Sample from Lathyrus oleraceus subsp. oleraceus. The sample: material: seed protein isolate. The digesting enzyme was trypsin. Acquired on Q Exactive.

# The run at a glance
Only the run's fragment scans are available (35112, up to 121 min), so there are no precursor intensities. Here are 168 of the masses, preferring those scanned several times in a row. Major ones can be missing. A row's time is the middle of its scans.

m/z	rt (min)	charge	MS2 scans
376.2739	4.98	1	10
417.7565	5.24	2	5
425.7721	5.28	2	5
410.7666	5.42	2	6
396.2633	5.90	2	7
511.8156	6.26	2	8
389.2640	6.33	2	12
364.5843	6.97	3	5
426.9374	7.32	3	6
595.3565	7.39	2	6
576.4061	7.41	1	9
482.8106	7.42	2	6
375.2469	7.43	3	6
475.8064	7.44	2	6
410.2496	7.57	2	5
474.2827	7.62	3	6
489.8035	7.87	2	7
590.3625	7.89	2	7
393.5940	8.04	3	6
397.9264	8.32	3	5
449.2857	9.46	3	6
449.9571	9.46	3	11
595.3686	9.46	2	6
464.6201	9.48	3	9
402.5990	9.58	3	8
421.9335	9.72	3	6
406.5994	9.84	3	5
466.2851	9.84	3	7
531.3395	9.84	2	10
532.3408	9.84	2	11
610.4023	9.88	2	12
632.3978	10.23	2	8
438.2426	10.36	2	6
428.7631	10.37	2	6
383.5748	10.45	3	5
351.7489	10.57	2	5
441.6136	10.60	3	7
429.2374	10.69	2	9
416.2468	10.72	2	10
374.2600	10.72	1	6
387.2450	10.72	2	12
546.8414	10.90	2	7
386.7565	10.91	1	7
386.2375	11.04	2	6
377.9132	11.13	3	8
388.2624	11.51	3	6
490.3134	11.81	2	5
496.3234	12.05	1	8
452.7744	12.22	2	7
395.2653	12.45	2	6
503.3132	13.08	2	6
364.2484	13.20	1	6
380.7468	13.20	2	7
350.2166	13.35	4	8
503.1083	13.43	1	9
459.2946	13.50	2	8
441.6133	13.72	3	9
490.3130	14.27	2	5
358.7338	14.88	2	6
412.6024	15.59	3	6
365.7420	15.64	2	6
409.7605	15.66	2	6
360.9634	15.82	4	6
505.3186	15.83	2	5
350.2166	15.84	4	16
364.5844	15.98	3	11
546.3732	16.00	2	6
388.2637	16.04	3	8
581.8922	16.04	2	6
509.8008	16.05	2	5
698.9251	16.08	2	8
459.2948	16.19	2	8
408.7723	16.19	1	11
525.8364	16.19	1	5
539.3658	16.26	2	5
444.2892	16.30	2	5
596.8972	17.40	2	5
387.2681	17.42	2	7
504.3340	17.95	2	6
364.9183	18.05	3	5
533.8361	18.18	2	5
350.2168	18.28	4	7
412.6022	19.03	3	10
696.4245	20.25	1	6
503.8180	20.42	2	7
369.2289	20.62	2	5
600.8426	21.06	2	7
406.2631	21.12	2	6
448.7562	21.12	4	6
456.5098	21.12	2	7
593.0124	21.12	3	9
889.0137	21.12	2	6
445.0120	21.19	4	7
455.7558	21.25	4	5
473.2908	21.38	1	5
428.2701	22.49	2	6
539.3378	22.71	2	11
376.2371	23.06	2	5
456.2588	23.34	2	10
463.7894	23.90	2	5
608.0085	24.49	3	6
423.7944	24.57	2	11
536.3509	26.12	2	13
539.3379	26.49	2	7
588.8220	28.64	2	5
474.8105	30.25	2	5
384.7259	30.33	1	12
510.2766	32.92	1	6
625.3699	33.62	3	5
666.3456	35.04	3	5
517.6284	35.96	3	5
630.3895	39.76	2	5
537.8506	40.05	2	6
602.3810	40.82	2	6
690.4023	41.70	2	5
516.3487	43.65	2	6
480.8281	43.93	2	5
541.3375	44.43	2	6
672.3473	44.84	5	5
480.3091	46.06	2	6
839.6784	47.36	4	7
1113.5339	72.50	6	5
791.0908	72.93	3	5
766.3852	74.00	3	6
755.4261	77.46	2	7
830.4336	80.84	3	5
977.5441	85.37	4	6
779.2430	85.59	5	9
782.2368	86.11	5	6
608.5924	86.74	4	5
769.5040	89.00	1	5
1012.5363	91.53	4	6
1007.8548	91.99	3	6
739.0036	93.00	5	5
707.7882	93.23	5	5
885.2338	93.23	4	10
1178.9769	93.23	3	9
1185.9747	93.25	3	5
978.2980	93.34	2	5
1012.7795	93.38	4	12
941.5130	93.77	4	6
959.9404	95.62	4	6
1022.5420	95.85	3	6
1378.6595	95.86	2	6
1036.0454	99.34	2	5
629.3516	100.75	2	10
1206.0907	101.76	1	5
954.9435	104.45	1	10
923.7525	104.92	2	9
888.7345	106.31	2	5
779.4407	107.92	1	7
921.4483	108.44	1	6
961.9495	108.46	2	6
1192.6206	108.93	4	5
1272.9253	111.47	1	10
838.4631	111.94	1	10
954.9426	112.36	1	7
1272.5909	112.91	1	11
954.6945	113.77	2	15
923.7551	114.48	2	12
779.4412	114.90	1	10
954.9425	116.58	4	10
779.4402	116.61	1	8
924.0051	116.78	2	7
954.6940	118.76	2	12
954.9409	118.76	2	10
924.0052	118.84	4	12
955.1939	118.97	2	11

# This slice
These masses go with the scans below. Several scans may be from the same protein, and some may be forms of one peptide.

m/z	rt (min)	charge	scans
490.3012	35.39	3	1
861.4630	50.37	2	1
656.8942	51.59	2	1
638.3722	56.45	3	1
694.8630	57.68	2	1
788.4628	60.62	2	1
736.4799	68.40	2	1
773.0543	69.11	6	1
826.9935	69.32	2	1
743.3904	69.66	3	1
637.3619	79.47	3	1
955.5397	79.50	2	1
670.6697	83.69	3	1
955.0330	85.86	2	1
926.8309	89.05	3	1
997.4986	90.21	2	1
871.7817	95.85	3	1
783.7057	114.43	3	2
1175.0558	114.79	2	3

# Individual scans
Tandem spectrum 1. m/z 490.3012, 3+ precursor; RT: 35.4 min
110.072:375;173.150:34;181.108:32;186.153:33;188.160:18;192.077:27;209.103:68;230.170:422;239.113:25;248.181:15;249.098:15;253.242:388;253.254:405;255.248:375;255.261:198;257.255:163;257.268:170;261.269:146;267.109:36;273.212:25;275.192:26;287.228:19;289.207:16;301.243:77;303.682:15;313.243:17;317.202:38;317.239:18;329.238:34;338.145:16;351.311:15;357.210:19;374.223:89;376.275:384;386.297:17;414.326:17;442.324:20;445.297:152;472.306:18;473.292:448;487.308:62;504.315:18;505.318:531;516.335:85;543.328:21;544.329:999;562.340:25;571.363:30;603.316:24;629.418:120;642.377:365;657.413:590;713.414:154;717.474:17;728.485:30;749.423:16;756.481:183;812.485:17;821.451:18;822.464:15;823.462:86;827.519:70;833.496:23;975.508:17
Suggested sequence: [TMT6plex]-SGVALVAHEK[TMT6plex]
Est. probability: 99%
Assigned peaks:
110.072:375 [imm. H];173.150:34 [n/a];181.108:32 [int AH-CO];186.153:33 [n/a];188.160:18 [n/a];192.077:27 [n/a];209.103:68 [int AH];230.170:422 [cleaved tag];239.113:25 [int HE-CO];248.181:15 [n/a];249.098:15 [int HE-H2O];253.242:388 [n/a];253.254:405 [n/a];255.248:375 [n/a];255.261:198 [n/a];257.255:163 [n/a];257.268:170 [n/a];261.269:146 [n/a];267.109:36 [int HE];273.212:25 [n/a];275.192:26 [n/a];287.228:19 [n/a];289.207:16 [a1];301.243:77 [n/a];303.682:15 [n/a];313.243:17 [n/a];317.202:38 [b1];317.239:18 [n/a];329.238:34 [n/a];338.145:16 [int AHE];351.311:15 [n/a];357.210:19 [y4++];374.223:89 [b2];376.275:384 [y1];386.297:17 [n/a];414.326:17 [n/a];442.324:20 [n/a];445.297:152 [a3];472.306:18 [n/a];473.292:448 [b3];487.308:62 [y2-H2O];504.315:18 [n/a];505.318:531 [y2];516.335:85 [a4];543.328:21 [n/a];544.329:999 [b4];562.340:25 [n/a];571.363:30 [n/a];603.316:24 [n/a];629.418:120 [a5];642.377:365 [y3];657.413:590 [b5];713.414:154 [y4];717.474:17 [n/a];728.485:30 [a6];749.423:16 [n/a];756.481:183 [b6];812.485:17 [y5];821.451:18 [n/a];822.464:15 [n/a];823.462:86 [n/a];827.519:70 [b7];833.496:23 [n/a];975.508:17 [n/a]

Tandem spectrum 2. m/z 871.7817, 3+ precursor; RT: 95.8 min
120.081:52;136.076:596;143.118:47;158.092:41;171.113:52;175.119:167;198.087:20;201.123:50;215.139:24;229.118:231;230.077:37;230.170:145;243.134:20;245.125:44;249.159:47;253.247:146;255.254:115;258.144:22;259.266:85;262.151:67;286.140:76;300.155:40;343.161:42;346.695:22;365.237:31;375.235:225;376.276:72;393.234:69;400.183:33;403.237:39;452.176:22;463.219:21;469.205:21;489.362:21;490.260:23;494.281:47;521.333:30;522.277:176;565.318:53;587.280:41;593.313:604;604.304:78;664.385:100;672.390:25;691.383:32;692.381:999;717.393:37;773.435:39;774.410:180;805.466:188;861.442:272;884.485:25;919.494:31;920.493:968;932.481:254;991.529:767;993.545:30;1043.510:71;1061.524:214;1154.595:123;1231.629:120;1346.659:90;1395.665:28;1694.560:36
Suggested sequence: [TMT6plex]-YEAVIDAYLDGLEASGLNDLSR
Est. probability: 99%
Assigned peaks:
120.081:52 [n/a];136.076:596 [imm. Y];143.118:47 [int AV-CO];158.092:41 [y1-NH3];171.113:52 [int AV];175.119:167 [y1];198.087:20 [n/a];201.123:50 [int LS];215.139:24 [int LE-CO];229.118:231 [int ID];230.077:37 [int ND];230.170:145 [cleaved tag];243.134:20 [int LE];245.125:44 [y2-NH3];249.159:47 [n/a];253.247:146 [n/a];255.254:115 [n/a];258.144:22 [int SGL];259.266:85 [n/a];262.151:67 [y2];286.140:76 [int LDG];300.155:40 [int EAV];343.161:42 [int LND];346.695:22 [n/a];365.237:31 [a1];375.235:225 [y3];376.276:72 [n/a];393.234:69 [b1];400.183:33 [int GLND];403.237:39 [n/a];452.176:22 [n/a];463.219:21 [int IDAY];469.205:21 [n/a];489.362:21 [n/a];490.260:23 [y4];494.281:47 [a2];521.333:30 [n/a];522.277:176 [b2];565.318:53 [a3];587.280:41 [y5-NH3];593.313:604 [b3];604.304:78 [y5];664.385:100 [a4];672.390:25 [n/a];691.383:32 [n/a];692.381:999 [b4];717.393:37 [y6];773.435:39 [n/a];774.410:180 [y7];805.466:188 [b5];861.442:272 [y8];884.485:25 [n/a];919.494:31 [n/a];920.493:968 [b6];932.481:254 [y9];991.529:767 [b7];993.545:30 [n/a];1043.510:71 [y10-H2O];1061.524:214 [y10];1154.595:123 [b8];1231.629:120 [y12];1346.659:90 [y13];1395.665:28 [n/a];1694.560:36 [n/a]

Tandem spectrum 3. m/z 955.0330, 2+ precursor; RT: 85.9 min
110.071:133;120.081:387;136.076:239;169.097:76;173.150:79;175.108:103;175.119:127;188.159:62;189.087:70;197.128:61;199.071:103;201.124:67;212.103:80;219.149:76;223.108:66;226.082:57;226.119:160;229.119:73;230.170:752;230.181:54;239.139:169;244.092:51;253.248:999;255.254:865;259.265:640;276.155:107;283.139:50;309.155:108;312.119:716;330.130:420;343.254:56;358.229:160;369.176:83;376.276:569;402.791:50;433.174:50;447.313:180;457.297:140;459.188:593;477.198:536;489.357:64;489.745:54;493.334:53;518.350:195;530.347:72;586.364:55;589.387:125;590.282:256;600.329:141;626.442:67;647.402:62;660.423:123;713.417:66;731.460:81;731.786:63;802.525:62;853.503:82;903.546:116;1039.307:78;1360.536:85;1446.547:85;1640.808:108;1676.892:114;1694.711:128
Suggested sequence: [Acetyl]-ADTFLITTTATAAAAAK[TMT6plex]
Est. probability: 99%
Assigned peaks:
110.071:133 [n/a];120.081:387 [imm. F];136.076:239 [n/a];169.097:76 [n/a];173.150:79 [n/a];175.108:103 [n/a];175.119:127 [n/a];188.159:62 [n/a];189.087:70 [n/a];197.128:61 [n/a];199.071:103 [n/a];201.124:67 [n/a];212.103:80 [n/a];219.149:76 [n/a];223.108:66 [n/a];226.082:57 [n/a];226.119:160 [n/a];229.119:73 [n/a];230.170:752 [cleaved tag];230.181:54 [n/a];239.139:169 [n/a];244.092:51 [n/a];253.248:999 [n/a];255.254:865 [n/a];259.265:640 [n/a];276.155:107 [n/a];283.139:50 [n/a];309.155:108 [n/a];312.119:716 [b3-H2O];330.130:420 [b3];343.254:56 [n/a];358.229:160 [n/a];369.176:83 [n/a];376.276:569 [y1];402.791:50 [n/a];433.174:50 [n/a];447.313:180 [y2];457.297:140 [n/a];459.188:593 [b4-H2O];477.198:536 [b4];489.357:64 [n/a];489.745:54 [n/a];493.334:53 [n/a];518.350:195 [y3];530.347:72 [n/a];586.364:55 [n/a];589.387:125 [y4];590.282:256 [b5];600.329:141 [n/a];626.442:67 [n/a];647.402:62 [n/a];660.423:123 [y5];713.417:66 [n/a];731.460:81 [y6];731.786:63 [n/a];802.525:62 [n/a];853.503:82 [n/a];903.546:116 [y8];1039.307:78 [n/a];1360.536:85 [n/a];1446.547:85 [n/a];1640.808:108 [n/a];1676.892:114 [n/a];1694.711:128 [n/a]

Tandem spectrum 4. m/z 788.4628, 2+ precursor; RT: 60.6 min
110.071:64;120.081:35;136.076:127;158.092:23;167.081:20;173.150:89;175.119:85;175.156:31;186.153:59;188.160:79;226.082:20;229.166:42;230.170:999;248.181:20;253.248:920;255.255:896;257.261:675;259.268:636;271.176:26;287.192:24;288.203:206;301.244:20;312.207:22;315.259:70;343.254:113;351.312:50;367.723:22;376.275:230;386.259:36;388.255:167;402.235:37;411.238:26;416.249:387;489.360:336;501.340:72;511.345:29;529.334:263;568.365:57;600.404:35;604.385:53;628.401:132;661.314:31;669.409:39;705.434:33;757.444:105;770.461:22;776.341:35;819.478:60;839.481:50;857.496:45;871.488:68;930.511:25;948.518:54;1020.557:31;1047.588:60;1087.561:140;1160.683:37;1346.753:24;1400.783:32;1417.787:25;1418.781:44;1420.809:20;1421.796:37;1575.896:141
Suggested sequence: [TMT6plex]-WLVENTDIK[TMT6plex]
Est. probability: 99%
Assigned peaks:
110.071:64 [n/a];120.081:35 [n/a];136.076:127 [n/a];158.092:23 [n/a];167.081:20 [n/a];173.150:89 [n/a];175.119:85 [n/a];175.156:31 [n/a];186.153:59 [n/a];188.160:79 [n/a];226.082:20 [n/a];229.166:42 [n/a];230.170:999 [cleaved tag];248.181:20 [n/a];253.248:920 [n/a];255.255:896 [n/a];257.261:675 [n/a];259.268:636 [n/a];271.176:26 [n/a];287.192:24 [n/a];288.203:206 [n/a];301.244:20 [n/a];312.207:22 [n/a];315.259:70 [n/a];343.254:113 [n/a];351.312:50 [n/a];367.723:22 [n/a];376.275:230 [y1];386.259:36 [n/a];388.255:167 [a1];402.235:37 [n/a];411.238:26 [n/a];416.249:387 [b1];489.360:336 [y2];501.340:72 [a2];511.345:29 [n/a];529.334:263 [b2];568.365:57 [n/a];600.404:35 [a3];604.385:53 [y3];628.401:132 [b3];661.314:31 [n/a];669.409:39 [n/a];705.434:33 [y4];757.444:105 [b4];770.461:22 [n/a];776.341:35 [n/a];819.478:60 [y5];839.481:50 [n/a];857.496:45 [n/a];871.488:68 [b5];930.511:25 [y6-H2O];948.518:54 [y6];1020.557:31 [n/a];1047.588:60 [y7];1087.561:140 [b7];1160.683:37 [n/a];1346.753:24 [n/a];1400.783:32 [n/a];1417.787:25 [n/a];1418.781:44 [n/a];1420.809:20 [n/a];1421.796:37 [n/a];1575.896:141 [n/a]
Likely co-fragmented peptide: [TMT6plex]-IPAGTTSYLVNQDDEEDLR, charge 3, m/z 789.06; its peaks: y1 (175.119) | y2 (288.203) | b3 (511.345) | b4 (568.365) | y5 (661.314) | b5 (669.409) | b6 (770.461) | y6 (776.341) | b7 (857.496) | b8 (1020.557) | b11 (1346.753)

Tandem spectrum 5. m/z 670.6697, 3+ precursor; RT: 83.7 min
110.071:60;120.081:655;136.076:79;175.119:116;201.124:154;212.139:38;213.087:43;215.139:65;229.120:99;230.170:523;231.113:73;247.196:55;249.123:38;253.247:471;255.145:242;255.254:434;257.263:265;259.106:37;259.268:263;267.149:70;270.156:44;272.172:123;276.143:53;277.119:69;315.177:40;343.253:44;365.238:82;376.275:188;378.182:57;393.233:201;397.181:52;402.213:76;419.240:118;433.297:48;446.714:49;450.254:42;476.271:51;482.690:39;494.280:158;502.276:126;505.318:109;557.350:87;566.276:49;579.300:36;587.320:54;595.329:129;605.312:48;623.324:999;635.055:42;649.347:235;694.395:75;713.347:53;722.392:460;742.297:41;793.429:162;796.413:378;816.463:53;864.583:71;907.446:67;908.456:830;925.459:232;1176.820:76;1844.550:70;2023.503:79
Suggested sequence: [TMT6plex]-YTEVADLEFFM[Oxidation]FPR
Est. probability: 99%
Assigned peaks:
110.071:60 [n/a];120.081:655 [imm. F];136.076:79 [imm. Y];175.119:116 [y1];201.124:154 [int EV-CO];212.139:38 [n/a];213.087:43 [n/a];215.139:65 [n/a];229.120:99 [int EV];230.170:523 [cleaved tag];231.113:73 [n/a];247.196:55 [n/a];249.123:38 [int EF-CO];253.247:471 [n/a];255.145:242 [y2-NH3];255.254:434 [n/a];257.263:265 [n/a];259.106:37 [int EF-H2O];259.268:263 [n/a];267.149:70 [n/a];270.156:44 [n/a];272.172:123 [y2];276.143:53 [n/a];277.119:69 [int EF];315.177:40 [n/a];343.253:44 [n/a];365.238:82 [a1];376.275:188 [n/a];378.182:57 [n/a];393.233:201 [b1];397.181:52 [n/a];402.213:76 [y3-NH3];419.240:118 [y3];433.297:48 [n/a];446.714:49 [n/a];450.254:42 [n/a];476.271:51 [b2-H2O];482.690:39 [n/a];494.280:158 [b2];502.276:126 [y4-CH4SO];505.318:109 [n/a];557.350:87 [n/a];566.276:49 [y4];579.300:36 [n/a];587.320:54 [n/a];595.329:129 [a3];605.312:48 [b3-H2O];623.324:999 [b3];635.055:42 [n/a];649.347:235 [y5-CH4SO];694.395:75 [a4];713.347:53 [y5];722.392:460 [b4];742.297:41 [n/a];793.429:162 [b5];796.413:378 [y6-CH4SO];816.463:53 [n/a];864.583:71 [n/a];907.446:67 [n/a];908.456:830 [b6];925.459:232 [y7-CH4SO];1176.820:76 [n/a];1844.550:70 [n/a];2023.503:79 [n/a]

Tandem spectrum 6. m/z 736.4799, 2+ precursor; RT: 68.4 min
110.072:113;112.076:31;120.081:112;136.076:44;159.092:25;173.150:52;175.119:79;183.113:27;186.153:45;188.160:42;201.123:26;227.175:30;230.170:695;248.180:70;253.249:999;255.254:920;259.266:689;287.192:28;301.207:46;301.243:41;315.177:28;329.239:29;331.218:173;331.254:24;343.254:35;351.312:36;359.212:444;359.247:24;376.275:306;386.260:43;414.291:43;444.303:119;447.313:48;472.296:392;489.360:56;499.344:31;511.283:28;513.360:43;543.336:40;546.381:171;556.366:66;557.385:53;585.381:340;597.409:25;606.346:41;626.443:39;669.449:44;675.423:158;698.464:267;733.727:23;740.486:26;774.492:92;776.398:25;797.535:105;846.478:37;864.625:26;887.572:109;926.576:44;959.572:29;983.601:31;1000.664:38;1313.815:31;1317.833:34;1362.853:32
Suggested sequence: [TMT6plex]-EIILVEGLK[TMT6plex]
Est. probability: 99%
Assigned peaks:
110.072:113 [n/a];112.076:31 [n/a];120.081:112 [n/a];136.076:44 [n/a];159.092:25 [n/a];173.150:52 [n/a];175.119:79 [n/a];183.113:27 [n/a];186.153:45 [n/a];188.160:42 [n/a];201.123:26 [n/a];227.175:30 [n/a];230.170:695 [cleaved tag];248.180:70 [n/a];253.249:999 [n/a];255.254:920 [n/a];259.266:689 [n/a];287.192:28 [n/a];301.207:46 [n/a];301.243:41 [n/a];315.177:28 [n/a];329.239:29 [n/a];331.218:173 [a1];331.254:24 [n/a];343.254:35 [n/a];351.312:36 [n/a];359.212:444 [b1];359.247:24 [y1-NH3];376.275:306 [y1];386.260:43 [n/a];414.291:43 [n/a];444.303:119 [a2];447.313:48 [n/a];472.296:392 [b2];489.360:56 [y2];499.344:31 [n/a];511.283:28 [n/a];513.360:43 [n/a];543.336:40 [n/a];546.381:171 [y3];556.366:66 [n/a];557.385:53 [n/a];585.381:340 [b3];597.409:25 [n/a];606.346:41 [n/a];626.443:39 [n/a];669.449:44 [n/a];675.423:158 [y4];698.464:267 [b4];733.727:23 [n/a];740.486:26 [n/a];774.492:92 [y5];776.398:25 [n/a];797.535:105 [b5];846.478:37 [n/a];864.625:26 [n/a];887.572:109 [y6];926.576:44 [b6];959.572:29 [n/a];983.601:31 [b7];1000.664:38 [y7];1313.815:31 [n/a];1317.833:34 [n/a];1362.853:32 [n/a]

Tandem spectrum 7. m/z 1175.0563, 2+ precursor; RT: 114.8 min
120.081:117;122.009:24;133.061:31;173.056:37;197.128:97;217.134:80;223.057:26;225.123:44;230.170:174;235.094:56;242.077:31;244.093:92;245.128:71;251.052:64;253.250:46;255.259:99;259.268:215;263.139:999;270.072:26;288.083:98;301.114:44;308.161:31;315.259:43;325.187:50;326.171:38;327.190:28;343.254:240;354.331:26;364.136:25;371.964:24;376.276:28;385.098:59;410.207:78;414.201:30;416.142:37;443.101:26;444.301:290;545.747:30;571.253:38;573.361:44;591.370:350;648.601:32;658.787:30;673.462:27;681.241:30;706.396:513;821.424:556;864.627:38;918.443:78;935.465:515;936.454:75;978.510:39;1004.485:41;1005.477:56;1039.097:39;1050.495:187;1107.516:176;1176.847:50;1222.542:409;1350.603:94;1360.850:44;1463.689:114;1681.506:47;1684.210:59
Suggested sequence: [+229.1629]-LTFDDNDGDQLTC[+45.9877]IIFPF
Est. probability: 90%
Assigned peaks:
120.081:117 [imm. F];122.009:24 [n/a];133.061:31 [n/a];173.056:37 [int DG];197.128:97 [n/a];217.134:80 [n/a];223.057:26 [int TC[+45.9877]-CO];225.123:44 [n/a];230.170:174 [cleaved tag];235.094:56 [n/a];242.077:31 [n/a];244.093:92 [int DQ];245.128:71 [y2-H2O];251.052:64 [int TC[+45.9877]];253.250:46 [n/a];255.259:99 [n/a];259.268:215 [n/a];263.139:999 [y2];270.072:26 [n/a];288.083:98 [int DGD];301.114:44 [int GDQ];308.161:31 [n/a];315.259:43 [a1];325.187:50 [n/a];326.171:38 [n/a];327.190:28 [n/a];343.254:240 [b1];354.331:26 [n/a];364.136:25 [int LTC[+45.9877]];371.964:24 [n/a];376.276:28 [n/a];385.098:59 [n/a];410.207:78 [y3];414.201:30 [int GDQL];416.142:37 [int DGDQ];443.101:26 [n/a];444.301:290 [b2];545.747:30 [n/a];571.253:38 [n/a];573.361:44 [b3-H2O];591.370:350 [b3];648.601:32 [n/a];658.787:30 [n/a];673.462:27 [n/a];681.241:30 [n/a];706.396:513 [b4];821.424:556 [b5];864.627:38 [n/a];918.443:78 [b6-NH3];935.465:515 [b6];936.454:75 [n/a];978.510:39 [n/a];1004.485:41 [n/a];1005.477:56 [n/a];1039.097:39 [n/a];1050.495:187 [b7];1107.516:176 [b8];1176.847:50 [n/a];1222.542:409 [b9];1350.603:94 [b10];1360.850:44 [n/a];1463.689:114 [b11];1681.506:47 [n/a];1684.210:59 [n/a]

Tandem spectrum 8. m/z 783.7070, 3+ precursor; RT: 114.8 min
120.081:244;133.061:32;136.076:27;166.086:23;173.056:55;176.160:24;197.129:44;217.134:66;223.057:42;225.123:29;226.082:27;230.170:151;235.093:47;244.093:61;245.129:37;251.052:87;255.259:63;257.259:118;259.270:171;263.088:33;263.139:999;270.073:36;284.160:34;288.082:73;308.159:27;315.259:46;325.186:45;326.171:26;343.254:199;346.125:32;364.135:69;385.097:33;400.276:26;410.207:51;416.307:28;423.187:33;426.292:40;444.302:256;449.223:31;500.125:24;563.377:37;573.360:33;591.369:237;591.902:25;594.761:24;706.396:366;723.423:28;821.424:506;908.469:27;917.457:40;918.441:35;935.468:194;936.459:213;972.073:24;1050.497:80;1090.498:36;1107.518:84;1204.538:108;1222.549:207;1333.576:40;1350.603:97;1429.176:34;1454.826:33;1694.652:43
The same neutral mass as scan 7, at another charge and at about the same time. Shared peaks include that scan's b5, b6, b7, b8, b9, b10, y2 and y3.
Suggested sequence: [+229.1629]-LTFDDNDGDQLTC[+45.9877]IIFPF
Est. probability: 90%
Assigned peaks:
120.081:244 [imm. F];133.061:32 [n/a];136.076:27 [n/a];166.086:23 [y1];173.056:55 [int DG];176.160:24 [n/a];197.129:44 [n/a];217.134:66 [n/a];223.057:42 [int TC[+45.9877]-CO];225.123:29 [n/a];226.082:27 [n/a];230.170:151 [cleaved tag];235.093:47 [int C[+45.9877]I-CO];244.093:61 [int DQ];245.129:37 [y2-H2O];251.052:87 [int TC[+45.9877]];255.259:63 [n/a];257.259:118 [n/a];259.270:171 [n/a];263.088:33 [int C[+45.9877]I];263.139:999 [y2];270.073:36 [n/a];284.160:34 [n/a];288.082:73 [int DGD];308.159:27 [n/a];315.259:46 [a1];325.186:45 [n/a];326.171:26 [n/a];343.254:199 [b1];346.125:32 [int LTC[+45.9877]-H2O];364.135:69 [int LTC[+45.9877]];385.097:33 [n/a];400.276:26 [n/a];410.207:51 [y3];416.307:28 [a2];423.187:33 [n/a];426.292:40 [b2-H2O];444.302:256 [b2];449.223:31 [n/a];500.125:24 [n/a];563.377:37 [a3];573.360:33 [b3-H2O];591.369:237 [b3];591.902:25 [n/a];594.761:24 [n/a];706.396:366 [b4];723.423:28 [n/a];821.424:506 [b5];908.469:27 [n/a];917.457:40 [b6-H2O];918.441:35 [b6-NH3];935.468:194 [b6];936.459:213 [n/a];972.073:24 [n/a];1050.497:80 [b7];1090.498:36 [b8-NH3];1107.518:84 [b8];1204.538:108 [b9-H2O];1222.549:207 [b9];1333.576:40 [b10-NH3];1350.603:97 [b10];1429.176:34 [n/a];1454.826:33 [n/a];1694.652:43 [n/a]

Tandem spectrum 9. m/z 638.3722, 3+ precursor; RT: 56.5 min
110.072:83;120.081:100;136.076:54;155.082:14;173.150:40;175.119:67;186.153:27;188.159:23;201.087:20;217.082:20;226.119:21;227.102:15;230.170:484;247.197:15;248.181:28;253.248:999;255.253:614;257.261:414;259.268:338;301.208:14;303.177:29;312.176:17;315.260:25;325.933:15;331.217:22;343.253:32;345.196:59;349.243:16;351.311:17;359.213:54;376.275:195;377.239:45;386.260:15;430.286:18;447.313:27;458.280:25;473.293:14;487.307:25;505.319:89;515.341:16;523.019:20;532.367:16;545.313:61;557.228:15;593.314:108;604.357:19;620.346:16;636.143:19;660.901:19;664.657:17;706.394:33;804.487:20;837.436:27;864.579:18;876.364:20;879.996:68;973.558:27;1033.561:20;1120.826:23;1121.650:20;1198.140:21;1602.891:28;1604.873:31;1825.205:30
Suggested sequence: [TMT6plex]-FTDLMVK[TMT6plex]DEK[TMT6plex]
Est. probability: 90%
Assigned peaks:
110.072:83 [n/a];120.081:100 [imm. F];136.076:54 [n/a];155.082:14 [n/a];173.150:40 [n/a];175.119:67 [n/a];186.153:27 [n/a];188.159:23 [n/a];201.087:20 [n/a];217.082:20 [n/a];226.119:21 [n/a];227.102:15 [n/a];230.170:484 [cleaved tag];247.197:15 [n/a];248.181:28 [n/a];253.248:999 [n/a];255.253:614 [n/a];257.261:414 [n/a];259.268:338 [n/a];301.208:14 [n/a];303.177:29 [n/a];312.176:17 [n/a];315.260:25 [n/a];325.933:15 [n/a];331.217:22 [n/a];343.253:32 [n/a];345.196:59 [n/a];349.243:16 [a1];351.311:17 [n/a];359.213:54 [n/a];376.275:195 [y1];377.239:45 [b1];386.260:15 [n/a];430.286:18 [n/a];447.313:27 [n/a];458.280:25 [n/a];473.293:14 [n/a];487.307:25 [y2-H2O];505.319:89 [y2];515.341:16 [n/a];523.019:20 [n/a];532.367:16 [n/a];545.313:61 [n/a];557.228:15 [n/a];593.314:108 [b3];604.357:19 [y6++];620.346:16 [y3];636.143:19 [n/a];660.901:19 [y7++];664.657:17 [n/a];706.394:33 [b4];804.487:20 [n/a];837.436:27 [b5];864.579:18 [n/a];876.364:20 [n/a];879.996:68 [n/a];973.558:27 [n/a];1033.561:20 [n/a];1120.826:23 [n/a];1121.650:20 [n/a];1198.140:21 [n/a];1602.891:28 [n/a];1604.873:31 [n/a];1825.205:30 [n/a]

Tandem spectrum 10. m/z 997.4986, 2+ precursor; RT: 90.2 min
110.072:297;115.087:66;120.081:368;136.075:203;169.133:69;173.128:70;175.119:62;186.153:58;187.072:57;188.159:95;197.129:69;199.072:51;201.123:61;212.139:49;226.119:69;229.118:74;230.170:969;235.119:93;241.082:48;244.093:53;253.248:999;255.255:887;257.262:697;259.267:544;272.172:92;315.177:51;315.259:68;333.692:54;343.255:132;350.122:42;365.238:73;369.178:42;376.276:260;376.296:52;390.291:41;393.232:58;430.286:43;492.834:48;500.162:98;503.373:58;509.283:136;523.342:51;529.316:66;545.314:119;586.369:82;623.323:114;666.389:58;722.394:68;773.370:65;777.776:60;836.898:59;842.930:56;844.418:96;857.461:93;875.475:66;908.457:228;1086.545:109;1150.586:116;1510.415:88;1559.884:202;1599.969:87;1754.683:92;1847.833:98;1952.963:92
Relative to scan 5, this peptide measures about 16.00 Da lighter. Shared peaks include scan 5's b1, b3, b4, b6, y1 and y2.
Suggested sequence: [TMT6plex]-YTEVADLEFFMFPR
Est. probability: 99%
Assigned peaks:
110.072:297 [n/a];115.087:66 [n/a];120.081:368 [imm. F];136.075:203 [imm. Y];169.133:69 [n/a];173.128:70 [n/a];175.119:62 [y1];186.153:58 [n/a];187.072:57 [n/a];188.159:95 [n/a];197.129:69 [n/a];199.072:51 [n/a];201.123:61 [n/a];212.139:49 [n/a];226.119:69 [n/a];229.118:74 [n/a];230.170:969 [cleaved tag];235.119:93 [n/a];241.082:48 [n/a];244.093:53 [n/a];253.248:999 [n/a];255.255:887 [n/a];257.262:697 [n/a];259.267:544 [n/a];272.172:92 [y2];315.177:51 [n/a];315.259:68 [n/a];333.692:54 [n/a];343.255:132 [n/a];350.122:42 [n/a];365.238:73 [a1];369.178:42 [n/a];376.276:260 [n/a];376.296:52 [n/a];390.291:41 [n/a];393.232:58 [b1];430.286:43 [n/a];492.834:48 [n/a];500.162:98 [n/a];503.373:58 [n/a];509.283:136 [n/a];523.342:51 [n/a];529.316:66 [n/a];545.314:119 [n/a];586.369:82 [n/a];623.323:114 [b3];666.389:58 [n/a];722.394:68 [b4];773.370:65 [n/a];777.776:60 [n/a];836.898:59 [n/a];842.930:56 [n/a];844.418:96 [y6];857.461:93 [n/a];875.475:66 [n/a];908.457:228 [b6];1086.545:109 [y8];1150.586:116 [b8];1510.415:88 [n/a];1559.884:202 [n/a];1599.969:87 [n/a];1754.683:92 [n/a];1847.833:98 [n/a];1952.963:92 [n/a]

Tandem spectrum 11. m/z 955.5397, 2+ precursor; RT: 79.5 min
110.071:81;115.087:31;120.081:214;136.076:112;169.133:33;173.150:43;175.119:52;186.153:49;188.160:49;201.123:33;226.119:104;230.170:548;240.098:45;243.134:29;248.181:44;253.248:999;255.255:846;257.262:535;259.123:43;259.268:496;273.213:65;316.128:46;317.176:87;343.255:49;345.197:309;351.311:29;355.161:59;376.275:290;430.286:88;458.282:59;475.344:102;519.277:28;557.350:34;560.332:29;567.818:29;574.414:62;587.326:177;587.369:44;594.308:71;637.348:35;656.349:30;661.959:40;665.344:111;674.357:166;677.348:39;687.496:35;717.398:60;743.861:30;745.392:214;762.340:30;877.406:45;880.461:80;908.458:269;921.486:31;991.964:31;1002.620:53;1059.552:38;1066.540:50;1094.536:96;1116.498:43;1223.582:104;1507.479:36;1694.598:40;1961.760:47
Suggested sequence: [TMT6plex]-DIESAYWQ[Deamidated]LVVK[TMT6plex]
Est. probability: 90%
Assigned peaks:
110.071:81 [n/a];115.087:31 [n/a];120.081:214 [n/a];136.076:112 [imm. Y];169.133:33 [n/a];173.150:43 [n/a];175.119:52 [n/a];186.153:49 [n/a];188.160:49 [n/a];201.123:33 [n/a];226.119:104 [n/a];230.170:548 [cleaved tag];240.098:45 [n/a];243.134:29 [n/a];248.181:44 [n/a];253.248:999 [n/a];255.255:846 [n/a];257.262:535 [n/a];259.123:43 [n/a];259.268:496 [n/a];273.213:65 [n/a];316.128:46 [n/a];317.176:87 [n/a];343.255:49 [n/a];345.197:309 [b1];351.311:29 [n/a];355.161:59 [n/a];376.275:290 [y1];430.286:88 [a2];458.282:59 [b2];475.344:102 [y2];519.277:28 [n/a];557.350:34 [n/a];560.332:29 [n/a];567.818:29 [n/a];574.414:62 [y3];587.326:177 [b3];587.369:44 [n/a];594.308:71 [n/a];637.348:35 [n/a];656.349:30 [b4-H2O];661.959:40 [n/a];665.344:111 [n/a];674.357:166 [b4];677.348:39 [n/a];687.496:35 [y4];717.398:60 [a5];743.861:30 [n/a];745.392:214 [b5];762.340:30 [n/a];877.406:45 [n/a];880.461:80 [a6];908.458:269 [b6];921.486:31 [n/a];991.964:31 [n/a];1002.620:53 [y6];1059.552:38 [n/a];1066.540:50 [a7];1094.536:96 [b7];1116.498:43 [n/a];1223.582:104 [b8];1507.479:36 [n/a];1694.598:40 [n/a];1961.760:47 [n/a]

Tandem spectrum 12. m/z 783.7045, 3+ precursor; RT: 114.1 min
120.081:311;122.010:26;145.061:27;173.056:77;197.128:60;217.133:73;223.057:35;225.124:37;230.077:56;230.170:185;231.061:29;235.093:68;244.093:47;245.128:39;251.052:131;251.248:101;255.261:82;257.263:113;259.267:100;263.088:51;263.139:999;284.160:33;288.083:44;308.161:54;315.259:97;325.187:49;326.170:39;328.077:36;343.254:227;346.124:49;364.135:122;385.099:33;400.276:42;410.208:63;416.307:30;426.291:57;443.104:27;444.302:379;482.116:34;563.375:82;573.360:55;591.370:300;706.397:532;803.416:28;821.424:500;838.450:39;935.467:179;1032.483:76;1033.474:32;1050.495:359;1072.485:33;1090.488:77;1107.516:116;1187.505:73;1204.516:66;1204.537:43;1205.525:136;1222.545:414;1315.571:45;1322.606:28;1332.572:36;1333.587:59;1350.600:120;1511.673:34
The same neutral mass as scan 7, in a different charge state. Shared peaks include scan 7's b5, b6, b7, b8, b9, b10, y2 and y3.
Suggested sequence: [+229.1629]-LTFDDNDGDQLTC[+45.9877]IIFPF
Est. probability: 90%
Assigned peaks:
120.081:311 [imm. F];122.010:26 [n/a];145.061:27 [int DG-CO];173.056:77 [int DG];197.128:60 [n/a];217.133:73 [n/a];223.057:35 [int TC[+45.9877]-CO];225.124:37 [n/a];230.077:56 [int DN];230.170:185 [cleaved tag];231.061:29 [int DD];235.093:68 [int C[+45.9877]I-CO];244.093:47 [int DQ];245.128:39 [y2-H2O];251.052:131 [int TC[+45.9877]];251.248:101 [n/a];255.261:82 [n/a];257.263:113 [n/a];259.267:100 [n/a];263.088:51 [int C[+45.9877]I];263.139:999 [y2];284.160:33 [n/a];288.083:44 [int DGD];308.161:54 [n/a];315.259:97 [a1];325.187:49 [n/a];326.170:39 [n/a];328.077:36 [n/a];343.254:227 [b1];346.124:49 [int LTC[+45.9877]-H2O];364.135:122 [int LTC[+45.9877]];385.099:33 [n/a];400.276:42 [n/a];410.208:63 [y3];416.307:30 [a2];426.291:57 [b2-H2O];443.104:27 [n/a];444.302:379 [b2];482.116:34 [n/a];563.375:82 [a3];573.360:55 [b3-H2O];591.370:300 [b3];706.397:532 [b4];803.416:28 [b5-H2O];821.424:500 [b5];838.450:39 [n/a];935.467:179 [b6];1032.483:76 [b7-H2O];1033.474:32 [b7-NH3];1050.495:359 [b7];1072.485:33 [n/a];1090.488:77 [b8-NH3];1107.516:116 [b8];1187.505:73 [n/a];1204.516:66 [n/a];1204.537:43 [b9-H2O];1205.525:136 [b9-NH3];1222.545:414 [b9];1315.571:45 [n/a];1322.606:28 [a10];1332.572:36 [n/a];1333.587:59 [n/a];1350.600:120 [b10];1511.673:34 [n/a]

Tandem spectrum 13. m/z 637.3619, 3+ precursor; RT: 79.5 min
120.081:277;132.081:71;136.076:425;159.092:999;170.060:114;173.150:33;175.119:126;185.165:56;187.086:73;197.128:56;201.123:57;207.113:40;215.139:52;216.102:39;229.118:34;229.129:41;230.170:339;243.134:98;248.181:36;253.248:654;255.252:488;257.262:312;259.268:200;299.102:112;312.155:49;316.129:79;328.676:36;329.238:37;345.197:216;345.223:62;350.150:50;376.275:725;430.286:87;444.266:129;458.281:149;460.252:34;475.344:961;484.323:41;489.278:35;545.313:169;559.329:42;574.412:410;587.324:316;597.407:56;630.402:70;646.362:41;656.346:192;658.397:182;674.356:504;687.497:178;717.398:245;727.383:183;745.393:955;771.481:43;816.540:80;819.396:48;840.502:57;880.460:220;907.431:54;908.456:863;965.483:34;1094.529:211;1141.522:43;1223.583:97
The same neutral mass as scan 11, in a different charge state and at about the same time. The peaks in common include that scan's b5, b6, b7, b8, y1, y2, y3 and y4.
Suggested sequence: [TMT6plex]-DIESAYWQ[Deamidated]LVVK[TMT6plex]
Est. probability: 90%
Assigned peaks:
120.081:277 [n/a];132.081:71 [n/a];136.076:425 [imm. Y];159.092:999 [imm. W];170.060:114 [n/a];173.150:33 [n/a];175.119:126 [n/a];185.165:56 [n/a];187.086:73 [n/a];197.128:56 [n/a];201.123:57 [n/a];207.113:40 [n/a];215.139:52 [int IE-CO];216.102:39 [n/a];229.118:34 [n/a];229.129:41 [n/a];230.170:339 [cleaved tag];243.134:98 [int IE];248.181:36 [n/a];253.248:654 [n/a];255.252:488 [n/a];257.262:312 [n/a];259.268:200 [n/a];299.102:112 [n/a];312.155:49 [n/a];316.129:79 [int WQ[Deamidated]];328.676:36 [n/a];329.238:37 [n/a];345.197:216 [b1];345.223:62 [n/a];350.150:50 [int YW];376.275:725 [y1];430.286:87 [a2];444.266:129 [n/a];458.281:149 [b2];460.252:34 [n/a];475.344:961 [y2];484.323:41 [n/a];489.278:35 [n/a];545.313:169 [n/a];559.329:42 [a3];574.412:410 [y3];587.324:316 [b3];597.407:56 [n/a];630.402:70 [n/a];646.362:41 [a4];656.346:192 [b4-H2O];658.397:182 [n/a];674.356:504 [b4];687.497:178 [y4];717.398:245 [a5];727.383:183 [b5-H2O];745.393:955 [b5];771.481:43 [n/a];816.540:80 [y5];819.396:48 [n/a];840.502:57 [n/a];880.460:220 [a6];907.431:54 [n/a];908.456:863 [b6];965.483:34 [n/a];1094.529:211 [b7];1141.522:43 [n/a];1223.583:97 [b8]

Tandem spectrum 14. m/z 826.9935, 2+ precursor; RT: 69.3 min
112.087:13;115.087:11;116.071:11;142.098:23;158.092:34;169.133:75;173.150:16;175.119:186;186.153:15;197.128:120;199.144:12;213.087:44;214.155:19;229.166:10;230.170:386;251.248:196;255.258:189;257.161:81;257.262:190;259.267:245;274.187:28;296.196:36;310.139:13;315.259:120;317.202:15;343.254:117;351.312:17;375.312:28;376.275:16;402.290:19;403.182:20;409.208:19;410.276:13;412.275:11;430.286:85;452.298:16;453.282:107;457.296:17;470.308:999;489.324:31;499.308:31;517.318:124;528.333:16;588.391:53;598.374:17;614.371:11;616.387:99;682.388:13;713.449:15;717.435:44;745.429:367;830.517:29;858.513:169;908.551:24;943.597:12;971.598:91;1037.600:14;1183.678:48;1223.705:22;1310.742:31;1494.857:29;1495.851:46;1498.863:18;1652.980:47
Suggested sequence: [TMT6plex]-ISSVEILPDPVVR
Est. probability: 99%
Assigned peaks:
112.087:13 [imm. R-NH3];115.087:11 [n/a];116.071:11 [n/a];142.098:23 [n/a];158.092:34 [y1-NH3];169.133:75 [int PV-CO];173.150:16 [n/a];175.119:186 [y1];186.153:15 [n/a];197.128:120 [int PV];199.144:12 [int VV];213.087:44 [int PD];214.155:19 [n/a];229.166:10 [n/a];230.170:386 [cleaved tag];251.248:196 [n/a];255.258:189 [n/a];257.161:81 [y2-NH3];257.262:190 [n/a];259.267:245 [n/a];274.187:28 [y2];296.196:36 [int PVV];310.139:13 [int PDP];315.259:120 [a1];317.202:15 [n/a];343.254:117 [b1];351.312:17 [n/a];375.312:28 [n/a];376.275:16 [n/a];402.290:19 [a2];403.182:20 [int SSVE];409.208:19 [int PDPV];410.276:13 [n/a];412.275:11 [b2-H2O];430.286:85 [b2];452.298:16 [y4-H2O];453.282:107 [y4-NH3];457.296:17 [n/a];470.308:999 [y4];489.324:31 [a3];499.308:31 [b3-H2O];517.318:124 [b3];528.333:16 [n/a];588.391:53 [a4];598.374:17 [b4-H2O];614.371:11 [n/a];616.387:99 [b4];682.388:13 [y6];713.449:15 [n/a];717.435:44 [a5];745.429:367 [b5];830.517:29 [a6];858.513:169 [b6];908.551:24 [y8];943.597:12 [a7];971.598:91 [b7];1037.600:14 [y9];1183.678:48 [b9];1223.705:22 [y11];1310.742:31 [y12];1494.857:29 [n/a];1495.851:46 [n/a];1498.863:18 [n/a];1652.980:47 [precursor]

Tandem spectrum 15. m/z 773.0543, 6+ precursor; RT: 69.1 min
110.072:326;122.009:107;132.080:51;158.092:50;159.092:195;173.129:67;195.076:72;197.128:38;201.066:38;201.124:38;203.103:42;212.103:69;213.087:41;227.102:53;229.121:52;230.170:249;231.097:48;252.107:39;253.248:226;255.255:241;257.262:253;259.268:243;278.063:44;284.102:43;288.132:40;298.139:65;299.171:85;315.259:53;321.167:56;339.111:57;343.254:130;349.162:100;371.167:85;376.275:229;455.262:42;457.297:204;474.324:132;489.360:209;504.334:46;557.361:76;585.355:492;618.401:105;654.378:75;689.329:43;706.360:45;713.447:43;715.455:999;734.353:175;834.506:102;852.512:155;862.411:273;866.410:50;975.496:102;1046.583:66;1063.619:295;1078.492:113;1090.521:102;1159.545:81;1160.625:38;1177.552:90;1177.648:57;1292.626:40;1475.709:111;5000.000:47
Suggested sequence: no confident match

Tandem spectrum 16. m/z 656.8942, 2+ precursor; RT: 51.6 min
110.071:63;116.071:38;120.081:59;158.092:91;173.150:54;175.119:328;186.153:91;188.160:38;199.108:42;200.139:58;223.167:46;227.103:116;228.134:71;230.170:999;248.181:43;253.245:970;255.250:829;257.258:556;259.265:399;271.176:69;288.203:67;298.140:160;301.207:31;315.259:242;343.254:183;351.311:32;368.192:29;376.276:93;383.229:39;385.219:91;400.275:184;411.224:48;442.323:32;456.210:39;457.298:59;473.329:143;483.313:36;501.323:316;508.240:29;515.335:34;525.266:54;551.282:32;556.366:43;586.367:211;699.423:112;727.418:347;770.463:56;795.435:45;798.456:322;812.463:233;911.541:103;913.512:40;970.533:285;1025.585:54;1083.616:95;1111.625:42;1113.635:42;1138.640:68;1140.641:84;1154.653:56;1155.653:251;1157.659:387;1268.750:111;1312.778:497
Suggested sequence: [TMT6plex]-IGTPEALNLR
Est. probability: 99%
Assigned peaks:
110.071:63 [n/a];116.071:38 [n/a];120.081:59 [n/a];158.092:91 [y1-NH3];173.150:54 [n/a];175.119:328 [y1];186.153:91 [n/a];188.160:38 [n/a];199.108:42 [n/a];200.139:58 [n/a];223.167:46 [n/a];227.103:116 [n/a];228.134:71 [n/a];230.170:999 [cleaved tag];248.181:43 [n/a];253.245:970 [n/a];255.250:829 [n/a];257.258:556 [n/a];259.265:399 [n/a];271.176:69 [y2-NH3];288.203:67 [y2];298.140:160 [int PEA];301.207:31 [n/a];315.259:242 [a1];343.254:183 [b1];351.311:32 [n/a];368.192:29 [n/a];376.276:93 [n/a];383.229:39 [n/a];385.219:91 [y3-NH3];400.275:184 [b2];411.224:48 [int PEAL];442.323:32 [n/a];456.210:39 [n/a];457.298:59 [n/a];473.329:143 [a3];483.313:36 [b3-H2O];501.323:316 [b3];508.240:29 [n/a];515.335:34 [y4];525.266:54 [int PEALN];551.282:32 [n/a];556.366:43 [n/a];586.367:211 [y5];699.423:112 [a5];727.418:347 [b5];770.463:56 [a6];795.435:45 [y7-NH3];798.456:322 [b6];812.463:233 [y7];911.541:103 [b7];913.512:40 [y8];970.533:285 [y9];1025.585:54 [b8];1083.616:95 [n/a];1111.625:42 [n/a];1113.635:42 [n/a];1138.640:68 [n/a];1140.641:84 [n/a];1154.653:56 [n/a];1155.653:251 [n/a];1157.659:387 [n/a];1268.750:111 [n/a];1312.778:497 [precursor]

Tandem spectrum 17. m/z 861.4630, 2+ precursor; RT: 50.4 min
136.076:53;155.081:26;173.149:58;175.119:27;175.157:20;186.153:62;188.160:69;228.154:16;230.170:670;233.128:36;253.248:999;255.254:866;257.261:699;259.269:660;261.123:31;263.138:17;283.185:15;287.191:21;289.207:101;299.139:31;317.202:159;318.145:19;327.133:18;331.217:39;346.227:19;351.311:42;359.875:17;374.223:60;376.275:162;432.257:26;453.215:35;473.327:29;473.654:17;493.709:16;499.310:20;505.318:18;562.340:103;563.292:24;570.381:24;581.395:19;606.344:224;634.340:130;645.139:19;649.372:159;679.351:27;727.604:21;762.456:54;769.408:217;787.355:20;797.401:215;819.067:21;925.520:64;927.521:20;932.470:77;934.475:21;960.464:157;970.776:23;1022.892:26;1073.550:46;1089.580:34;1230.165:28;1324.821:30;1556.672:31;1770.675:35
Suggested sequence: [TMT6plex]-SGPYYYISGEK[TMT6plex]
Est. probability: 99%
Assigned peaks:
136.076:53 [imm. Y];155.081:26 [n/a];173.149:58 [n/a];175.119:27 [n/a];175.157:20 [n/a];186.153:62 [n/a];188.160:69 [n/a];228.154:16 [n/a];230.170:670 [cleaved tag];233.128:36 [n/a];253.248:999 [n/a];255.254:866 [n/a];257.261:699 [n/a];259.269:660 [n/a];261.123:31 [n/a];263.138:17 [n/a];283.185:15 [n/a];287.191:21 [n/a];289.207:101 [a1];299.139:31 [n/a];317.202:159 [b1];318.145:19 [int GPY];327.133:18 [n/a];331.217:39 [n/a];346.227:19 [a2];351.311:42 [n/a];359.875:17 [n/a];374.223:60 [b2];376.275:162 [y1];432.257:26 [n/a];453.215:35 [n/a];473.327:29 [n/a];473.654:17 [n/a];493.709:16 [n/a];499.310:20 [n/a];505.318:18 [y2];562.340:103 [y3];563.292:24 [n/a];570.381:24 [n/a];581.395:19 [n/a];606.344:224 [a4];634.340:130 [b4];645.139:19 [n/a];649.372:159 [y4];679.351:27 [n/a];727.604:21 [n/a];762.456:54 [y5];769.408:217 [a5];787.355:20 [n/a];797.401:215 [b5];819.067:21 [n/a];925.520:64 [y6];927.521:20 [n/a];932.470:77 [a6];934.475:21 [n/a];960.464:157 [b6];970.776:23 [n/a];1022.892:26 [n/a];1073.550:46 [b7];1089.580:34 [n/a];1230.165:28 [n/a];1324.821:30 [n/a];1556.672:31 [n/a];1770.675:35 [n/a]

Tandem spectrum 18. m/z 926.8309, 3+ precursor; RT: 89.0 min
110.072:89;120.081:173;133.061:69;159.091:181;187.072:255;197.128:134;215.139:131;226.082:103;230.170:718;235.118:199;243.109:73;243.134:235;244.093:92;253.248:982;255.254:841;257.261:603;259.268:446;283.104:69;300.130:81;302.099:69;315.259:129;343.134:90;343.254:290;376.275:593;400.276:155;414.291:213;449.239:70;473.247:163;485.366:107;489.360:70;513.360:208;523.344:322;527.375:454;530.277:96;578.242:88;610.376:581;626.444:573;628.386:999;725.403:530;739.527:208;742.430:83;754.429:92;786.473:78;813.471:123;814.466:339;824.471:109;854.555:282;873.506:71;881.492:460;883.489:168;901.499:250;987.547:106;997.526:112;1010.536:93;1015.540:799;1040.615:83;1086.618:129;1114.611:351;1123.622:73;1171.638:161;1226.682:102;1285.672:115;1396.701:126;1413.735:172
Suggested sequence: [TMT6plex]-LGIDWSNVGNQLELEGVDSFK[TMT6plex]
Est. probability: 99%
Assigned peaks:
110.072:89 [n/a];120.081:173 [imm. F];133.061:69 [n/a];159.091:181 [imm. W];187.072:255 [int EG];197.128:134 [n/a];215.139:131 [int LE-CO];226.082:103 [n/a];230.170:718 [cleaved tag];235.118:199 [n/a];243.109:73 [int NQ];243.134:235 [int LE];244.093:92 [n/a];253.248:982 [n/a];255.254:841 [n/a];257.261:603 [n/a];259.268:446 [n/a];283.104:69 [n/a];300.130:81 [int GNQ];302.099:69 [n/a];315.259:129 [a1];343.134:90 [n/a];343.254:290 [b1];376.275:593 [y1];400.276:155 [b2];414.291:213 [n/a];449.239:70 [n/a];473.247:163 [n/a];485.366:107 [a3];489.360:70 [n/a];513.360:208 [b3];523.344:322 [y2];527.375:454 [n/a];530.277:96 [n/a];578.242:88 [n/a];610.376:581 [y3];626.444:573 [n/a];628.386:999 [b4];725.403:530 [y4];739.527:208 [n/a];742.430:83 [n/a];754.429:92 [n/a];786.473:78 [a5];813.471:123 [n/a];814.466:339 [b5];824.471:109 [y5];854.555:282 [n/a];873.506:71 [a6];881.492:460 [y6];883.489:168 [b6-H2O];901.499:250 [b6];987.547:106 [a7];997.526:112 [b7-H2O];1010.536:93 [y7];1015.540:799 [b7];1040.615:83 [n/a];1086.618:129 [a8];1114.611:351 [b8];1123.622:73 [y8];1171.638:161 [b9];1226.682:102 [n/a];1285.672:115 [b10];1396.701:126 [b11-NH3];1413.735:172 [b11]

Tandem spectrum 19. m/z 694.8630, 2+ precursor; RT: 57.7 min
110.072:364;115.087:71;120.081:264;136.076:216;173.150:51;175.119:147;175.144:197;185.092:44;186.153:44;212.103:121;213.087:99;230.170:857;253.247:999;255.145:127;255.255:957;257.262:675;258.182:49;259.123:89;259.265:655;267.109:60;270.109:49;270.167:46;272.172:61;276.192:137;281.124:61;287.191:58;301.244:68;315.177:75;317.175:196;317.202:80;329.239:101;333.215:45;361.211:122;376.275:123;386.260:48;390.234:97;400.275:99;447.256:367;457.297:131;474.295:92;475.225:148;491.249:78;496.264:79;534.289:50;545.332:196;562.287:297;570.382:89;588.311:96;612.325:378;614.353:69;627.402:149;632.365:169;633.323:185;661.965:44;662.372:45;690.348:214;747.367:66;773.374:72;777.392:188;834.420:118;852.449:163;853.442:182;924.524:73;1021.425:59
Suggested sequence: [TMT6plex]-VAFDDGPWPR
Est. probability: 90%
Assigned peaks:
110.072:364 [n/a];115.087:71 [n/a];120.081:264 [imm. F];136.076:216 [n/a];173.150:51 [n/a];175.119:147 [y1];175.144:197 [n/a];185.092:44 [n/a];186.153:44 [n/a];212.103:121 [n/a];213.087:99 [n/a];230.170:857 [cleaved tag];253.247:999 [n/a];255.145:127 [y2-NH3];255.255:957 [n/a];257.262:675 [n/a];258.182:49 [n/a];259.123:89 [n/a];259.265:655 [n/a];267.109:60 [n/a];270.109:49 [n/a];270.167:46 [n/a];272.172:61 [y2];276.192:137 [n/a];281.124:61 [n/a];287.191:58 [n/a];301.244:68 [a1];315.177:75 [n/a];317.175:196 [n/a];317.202:80 [n/a];329.239:101 [b1];333.215:45 [n/a];361.211:122 [n/a];376.275:123 [n/a];386.260:48 [n/a];390.234:97 [n/a];400.275:99 [b2];447.256:367 [n/a];457.297:131 [n/a];474.295:92 [n/a];475.225:148 [n/a];491.249:78 [n/a];496.264:79 [n/a];534.289:50 [n/a];545.332:196 [n/a];562.287:297 [n/a];570.382:89 [n/a];588.311:96 [n/a];612.325:378 [y5];614.353:69 [n/a];627.402:149 [n/a];632.365:169 [n/a];633.323:185 [n/a];661.965:44 [n/a];662.372:45 [b4];690.348:214 [n/a];747.367:66 [n/a];773.374:72 [n/a];777.392:188 [b5];834.420:118 [b6];852.449:163 [n/a];853.442:182 [n/a];924.524:73 [n/a];1021.425:59 [n/a]

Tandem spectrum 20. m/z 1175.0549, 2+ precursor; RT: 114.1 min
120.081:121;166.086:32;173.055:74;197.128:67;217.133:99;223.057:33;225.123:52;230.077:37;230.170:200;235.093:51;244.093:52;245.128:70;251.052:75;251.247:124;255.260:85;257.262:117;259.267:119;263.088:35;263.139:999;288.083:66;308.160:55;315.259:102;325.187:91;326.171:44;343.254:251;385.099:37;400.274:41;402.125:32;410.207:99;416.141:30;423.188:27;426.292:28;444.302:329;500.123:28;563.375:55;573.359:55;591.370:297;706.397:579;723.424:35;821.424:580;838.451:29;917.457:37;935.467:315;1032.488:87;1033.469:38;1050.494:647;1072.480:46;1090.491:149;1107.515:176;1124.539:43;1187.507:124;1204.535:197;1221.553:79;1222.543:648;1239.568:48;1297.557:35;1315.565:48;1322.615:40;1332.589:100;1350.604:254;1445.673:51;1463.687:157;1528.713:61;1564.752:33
The same precursor as scan 7. Recurring here: that scan's b6, b7, b8, b9, b10, b11, y2 and y3.
Suggested sequence: [+229.1629]-LTFDDNDGDQLTC[+45.9877]IIFPF
Est. probability: 90%
Assigned peaks:
120.081:121 [imm. F];166.086:32 [y1];173.055:74 [int DG];197.128:67 [n/a];217.133:99 [n/a];223.057:33 [int TC[+45.9877]-CO];225.123:52 [n/a];230.077:37 [int DN];230.170:200 [cleaved tag];235.093:51 [int C[+45.9877]I-CO];244.093:52 [int DQ];245.128:70 [y2-H2O];251.052:75 [int TC[+45.9877]];251.247:124 [n/a];255.260:85 [n/a];257.262:117 [n/a];259.267:119 [n/a];263.088:35 [int C[+45.9877]I];263.139:999 [y2];288.083:66 [int DGD];308.160:55 [n/a];315.259:102 [a1];325.187:91 [n/a];326.171:44 [n/a];343.254:251 [b1];385.099:37 [n/a];400.274:41 [n/a];402.125:32 [int DNDG];410.207:99 [y3];416.141:30 [int DGDQ];423.188:27 [n/a];426.292:28 [b2-H2O];444.302:329 [b2];500.123:28 [n/a];563.375:55 [a3];573.359:55 [b3-H2O];591.370:297 [b3];706.397:579 [b4];723.424:35 [n/a];821.424:580 [b5];838.451:29 [n/a];917.457:37 [b6-H2O];935.467:315 [b6];1032.488:87 [b7-H2O];1033.469:38 [b7-NH3];1050.494:647 [b7];1072.480:46 [n/a];1090.491:149 [b8-NH3];1107.515:176 [b8];1124.539:43 [n/a];1187.507:124 [n/a];1204.535:197 [b9-H2O];1221.553:79 [n/a];1222.543:648 [b9];1239.568:48 [n/a];1297.557:35 [n/a];1315.565:48 [n/a];1322.615:40 [a10];1332.589:100 [b10-H2O];1350.604:254 [b10];1445.673:51 [b11-H2O];1463.687:157 [b11];1528.713:61 [n/a];1564.752:33 [n/a]

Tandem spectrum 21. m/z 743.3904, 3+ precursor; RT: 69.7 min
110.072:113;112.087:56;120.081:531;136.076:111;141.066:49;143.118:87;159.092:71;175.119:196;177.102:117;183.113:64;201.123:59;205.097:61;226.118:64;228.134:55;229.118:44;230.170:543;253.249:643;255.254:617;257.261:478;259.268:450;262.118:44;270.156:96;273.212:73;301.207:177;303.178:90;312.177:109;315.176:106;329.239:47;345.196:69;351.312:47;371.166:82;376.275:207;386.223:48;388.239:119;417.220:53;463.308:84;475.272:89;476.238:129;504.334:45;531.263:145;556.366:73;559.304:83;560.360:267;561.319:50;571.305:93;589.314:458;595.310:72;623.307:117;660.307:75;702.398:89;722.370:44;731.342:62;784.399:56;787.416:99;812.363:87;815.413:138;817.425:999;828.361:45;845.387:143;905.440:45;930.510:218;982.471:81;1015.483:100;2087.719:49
Suggested sequence: unknown

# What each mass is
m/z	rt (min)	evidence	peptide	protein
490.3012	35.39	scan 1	[TMT6plex]-SGVALVAHEK[TMT6plex]	glycine--tRNA ligase (A0A9D4Y4F8)
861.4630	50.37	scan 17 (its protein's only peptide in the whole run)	[TMT6plex]-SGPYYYISGEK[TMT6plex]	Phytocyanin domain-containing protein (A0A9D4W0E6) (rests on one peptide)
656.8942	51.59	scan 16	[TMT6plex]-IGTPEALNLR	Transaldolase (A0A9D5B6T3)
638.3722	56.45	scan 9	[TMT6plex]-FTDLMVK[TMT6plex]DEK[TMT6plex]	glycine--tRNA ligase (A0A9D4Y4F8)
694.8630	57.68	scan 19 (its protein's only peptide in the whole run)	[TMT6plex]-VAFDDGPWPR	Aldehyde dehydrogenase 1 (A0A9D4YQ55) (rests on one peptide)
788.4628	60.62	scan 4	[TMT6plex]-WLVENTDIK[TMT6plex]	Cyclase-like protein 2 (A0A9D4WE86)
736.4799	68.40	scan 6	[TMT6plex]-EIILVEGLK[TMT6plex]	Cyclase-like protein 2 (A0A9D4WE86)
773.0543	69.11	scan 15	unassigned	-
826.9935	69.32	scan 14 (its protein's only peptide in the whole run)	[TMT6plex]-ISSVEILPDPVVR	MD-2-related lipid-recognition domain-containing protein (A0A9D4Y7C8) (rests on one peptide)
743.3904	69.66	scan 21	unassigned	-
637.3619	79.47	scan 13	[TMT6plex]-DIESAYWQ[Deamidated]LVVK[TMT6plex]	Transaldolase (A0A9D5B6T3)
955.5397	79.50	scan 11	[TMT6plex]-DIESAYWQ[Deamidated]LVVK[TMT6plex]	Transaldolase (A0A9D5B6T3)
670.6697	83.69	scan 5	[TMT6plex]-YTEVADLEFFM[Oxidation]FPR	glycine--tRNA ligase (A0A9D4Y4F8)
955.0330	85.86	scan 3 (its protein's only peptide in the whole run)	[Acetyl]-ADTFLITTTATAAAAAK[TMT6plex]	Methionine gamma-lyase (A0A9D5A579) (rests on one peptide)
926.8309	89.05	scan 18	[TMT6plex]-LGIDWSNVGNQLELEGVDSFK[TMT6plex]	Transaldolase (A0A9D5B6T3)
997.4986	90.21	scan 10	[TMT6plex]-YTEVADLEFFMFPR	glycine--tRNA ligase (A0A9D4Y4F8)
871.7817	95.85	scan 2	[TMT6plex]-YEAVIDAYLDGLEASGLNDLSR	Transaldolase (A0A9D5B6T3)
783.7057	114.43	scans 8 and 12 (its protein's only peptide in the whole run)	[+229.1629]-LTFDDNDGDQLTC[+45.9877]IIFPF	MD-2-related lipid-recognition domain-containing protein (A0A9D4Y7C8) (rests on one peptide)
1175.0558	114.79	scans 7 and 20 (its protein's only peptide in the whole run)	[+229.1629]-LTFDDNDGDQLTC[+45.9877]IIFPF	MD-2-related lipid-recognition domain-containing protein (A0A9D4Y7C8) (rests on one peptide)

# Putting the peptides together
- Scans 1, 5, 9 and 10: 3 peptides of glycine--tRNA ligase (KIW84_036266, A0A9D4Y4F8). These scans cover residues 184-193, 352-365 and 463-472 of its 719 residues.
- Scans 2, 11, 13, 16 and 18: 4 peptides of Transaldolase (KIW84_036279, A0A9D5B6T3). These scans cover residues 146-157, 246-267, 290-299 and 401-421 of its 452 residues.
- Scans 4 and 6: 2 peptides of Cyclase-like protein 2 (KIW84_065897, A0A9D4WE86). These scans cover residues 194-202 and 229-237 of its 269 residues.
- Scans 7, 8, 12, 14 and 20: 2 peptides of MD-2-related lipid-recognition domain-containing protein (KIW84_020799, A0A9D4Y7C8). These scans cover residues 47-59 and 134-151 of its 162 residues.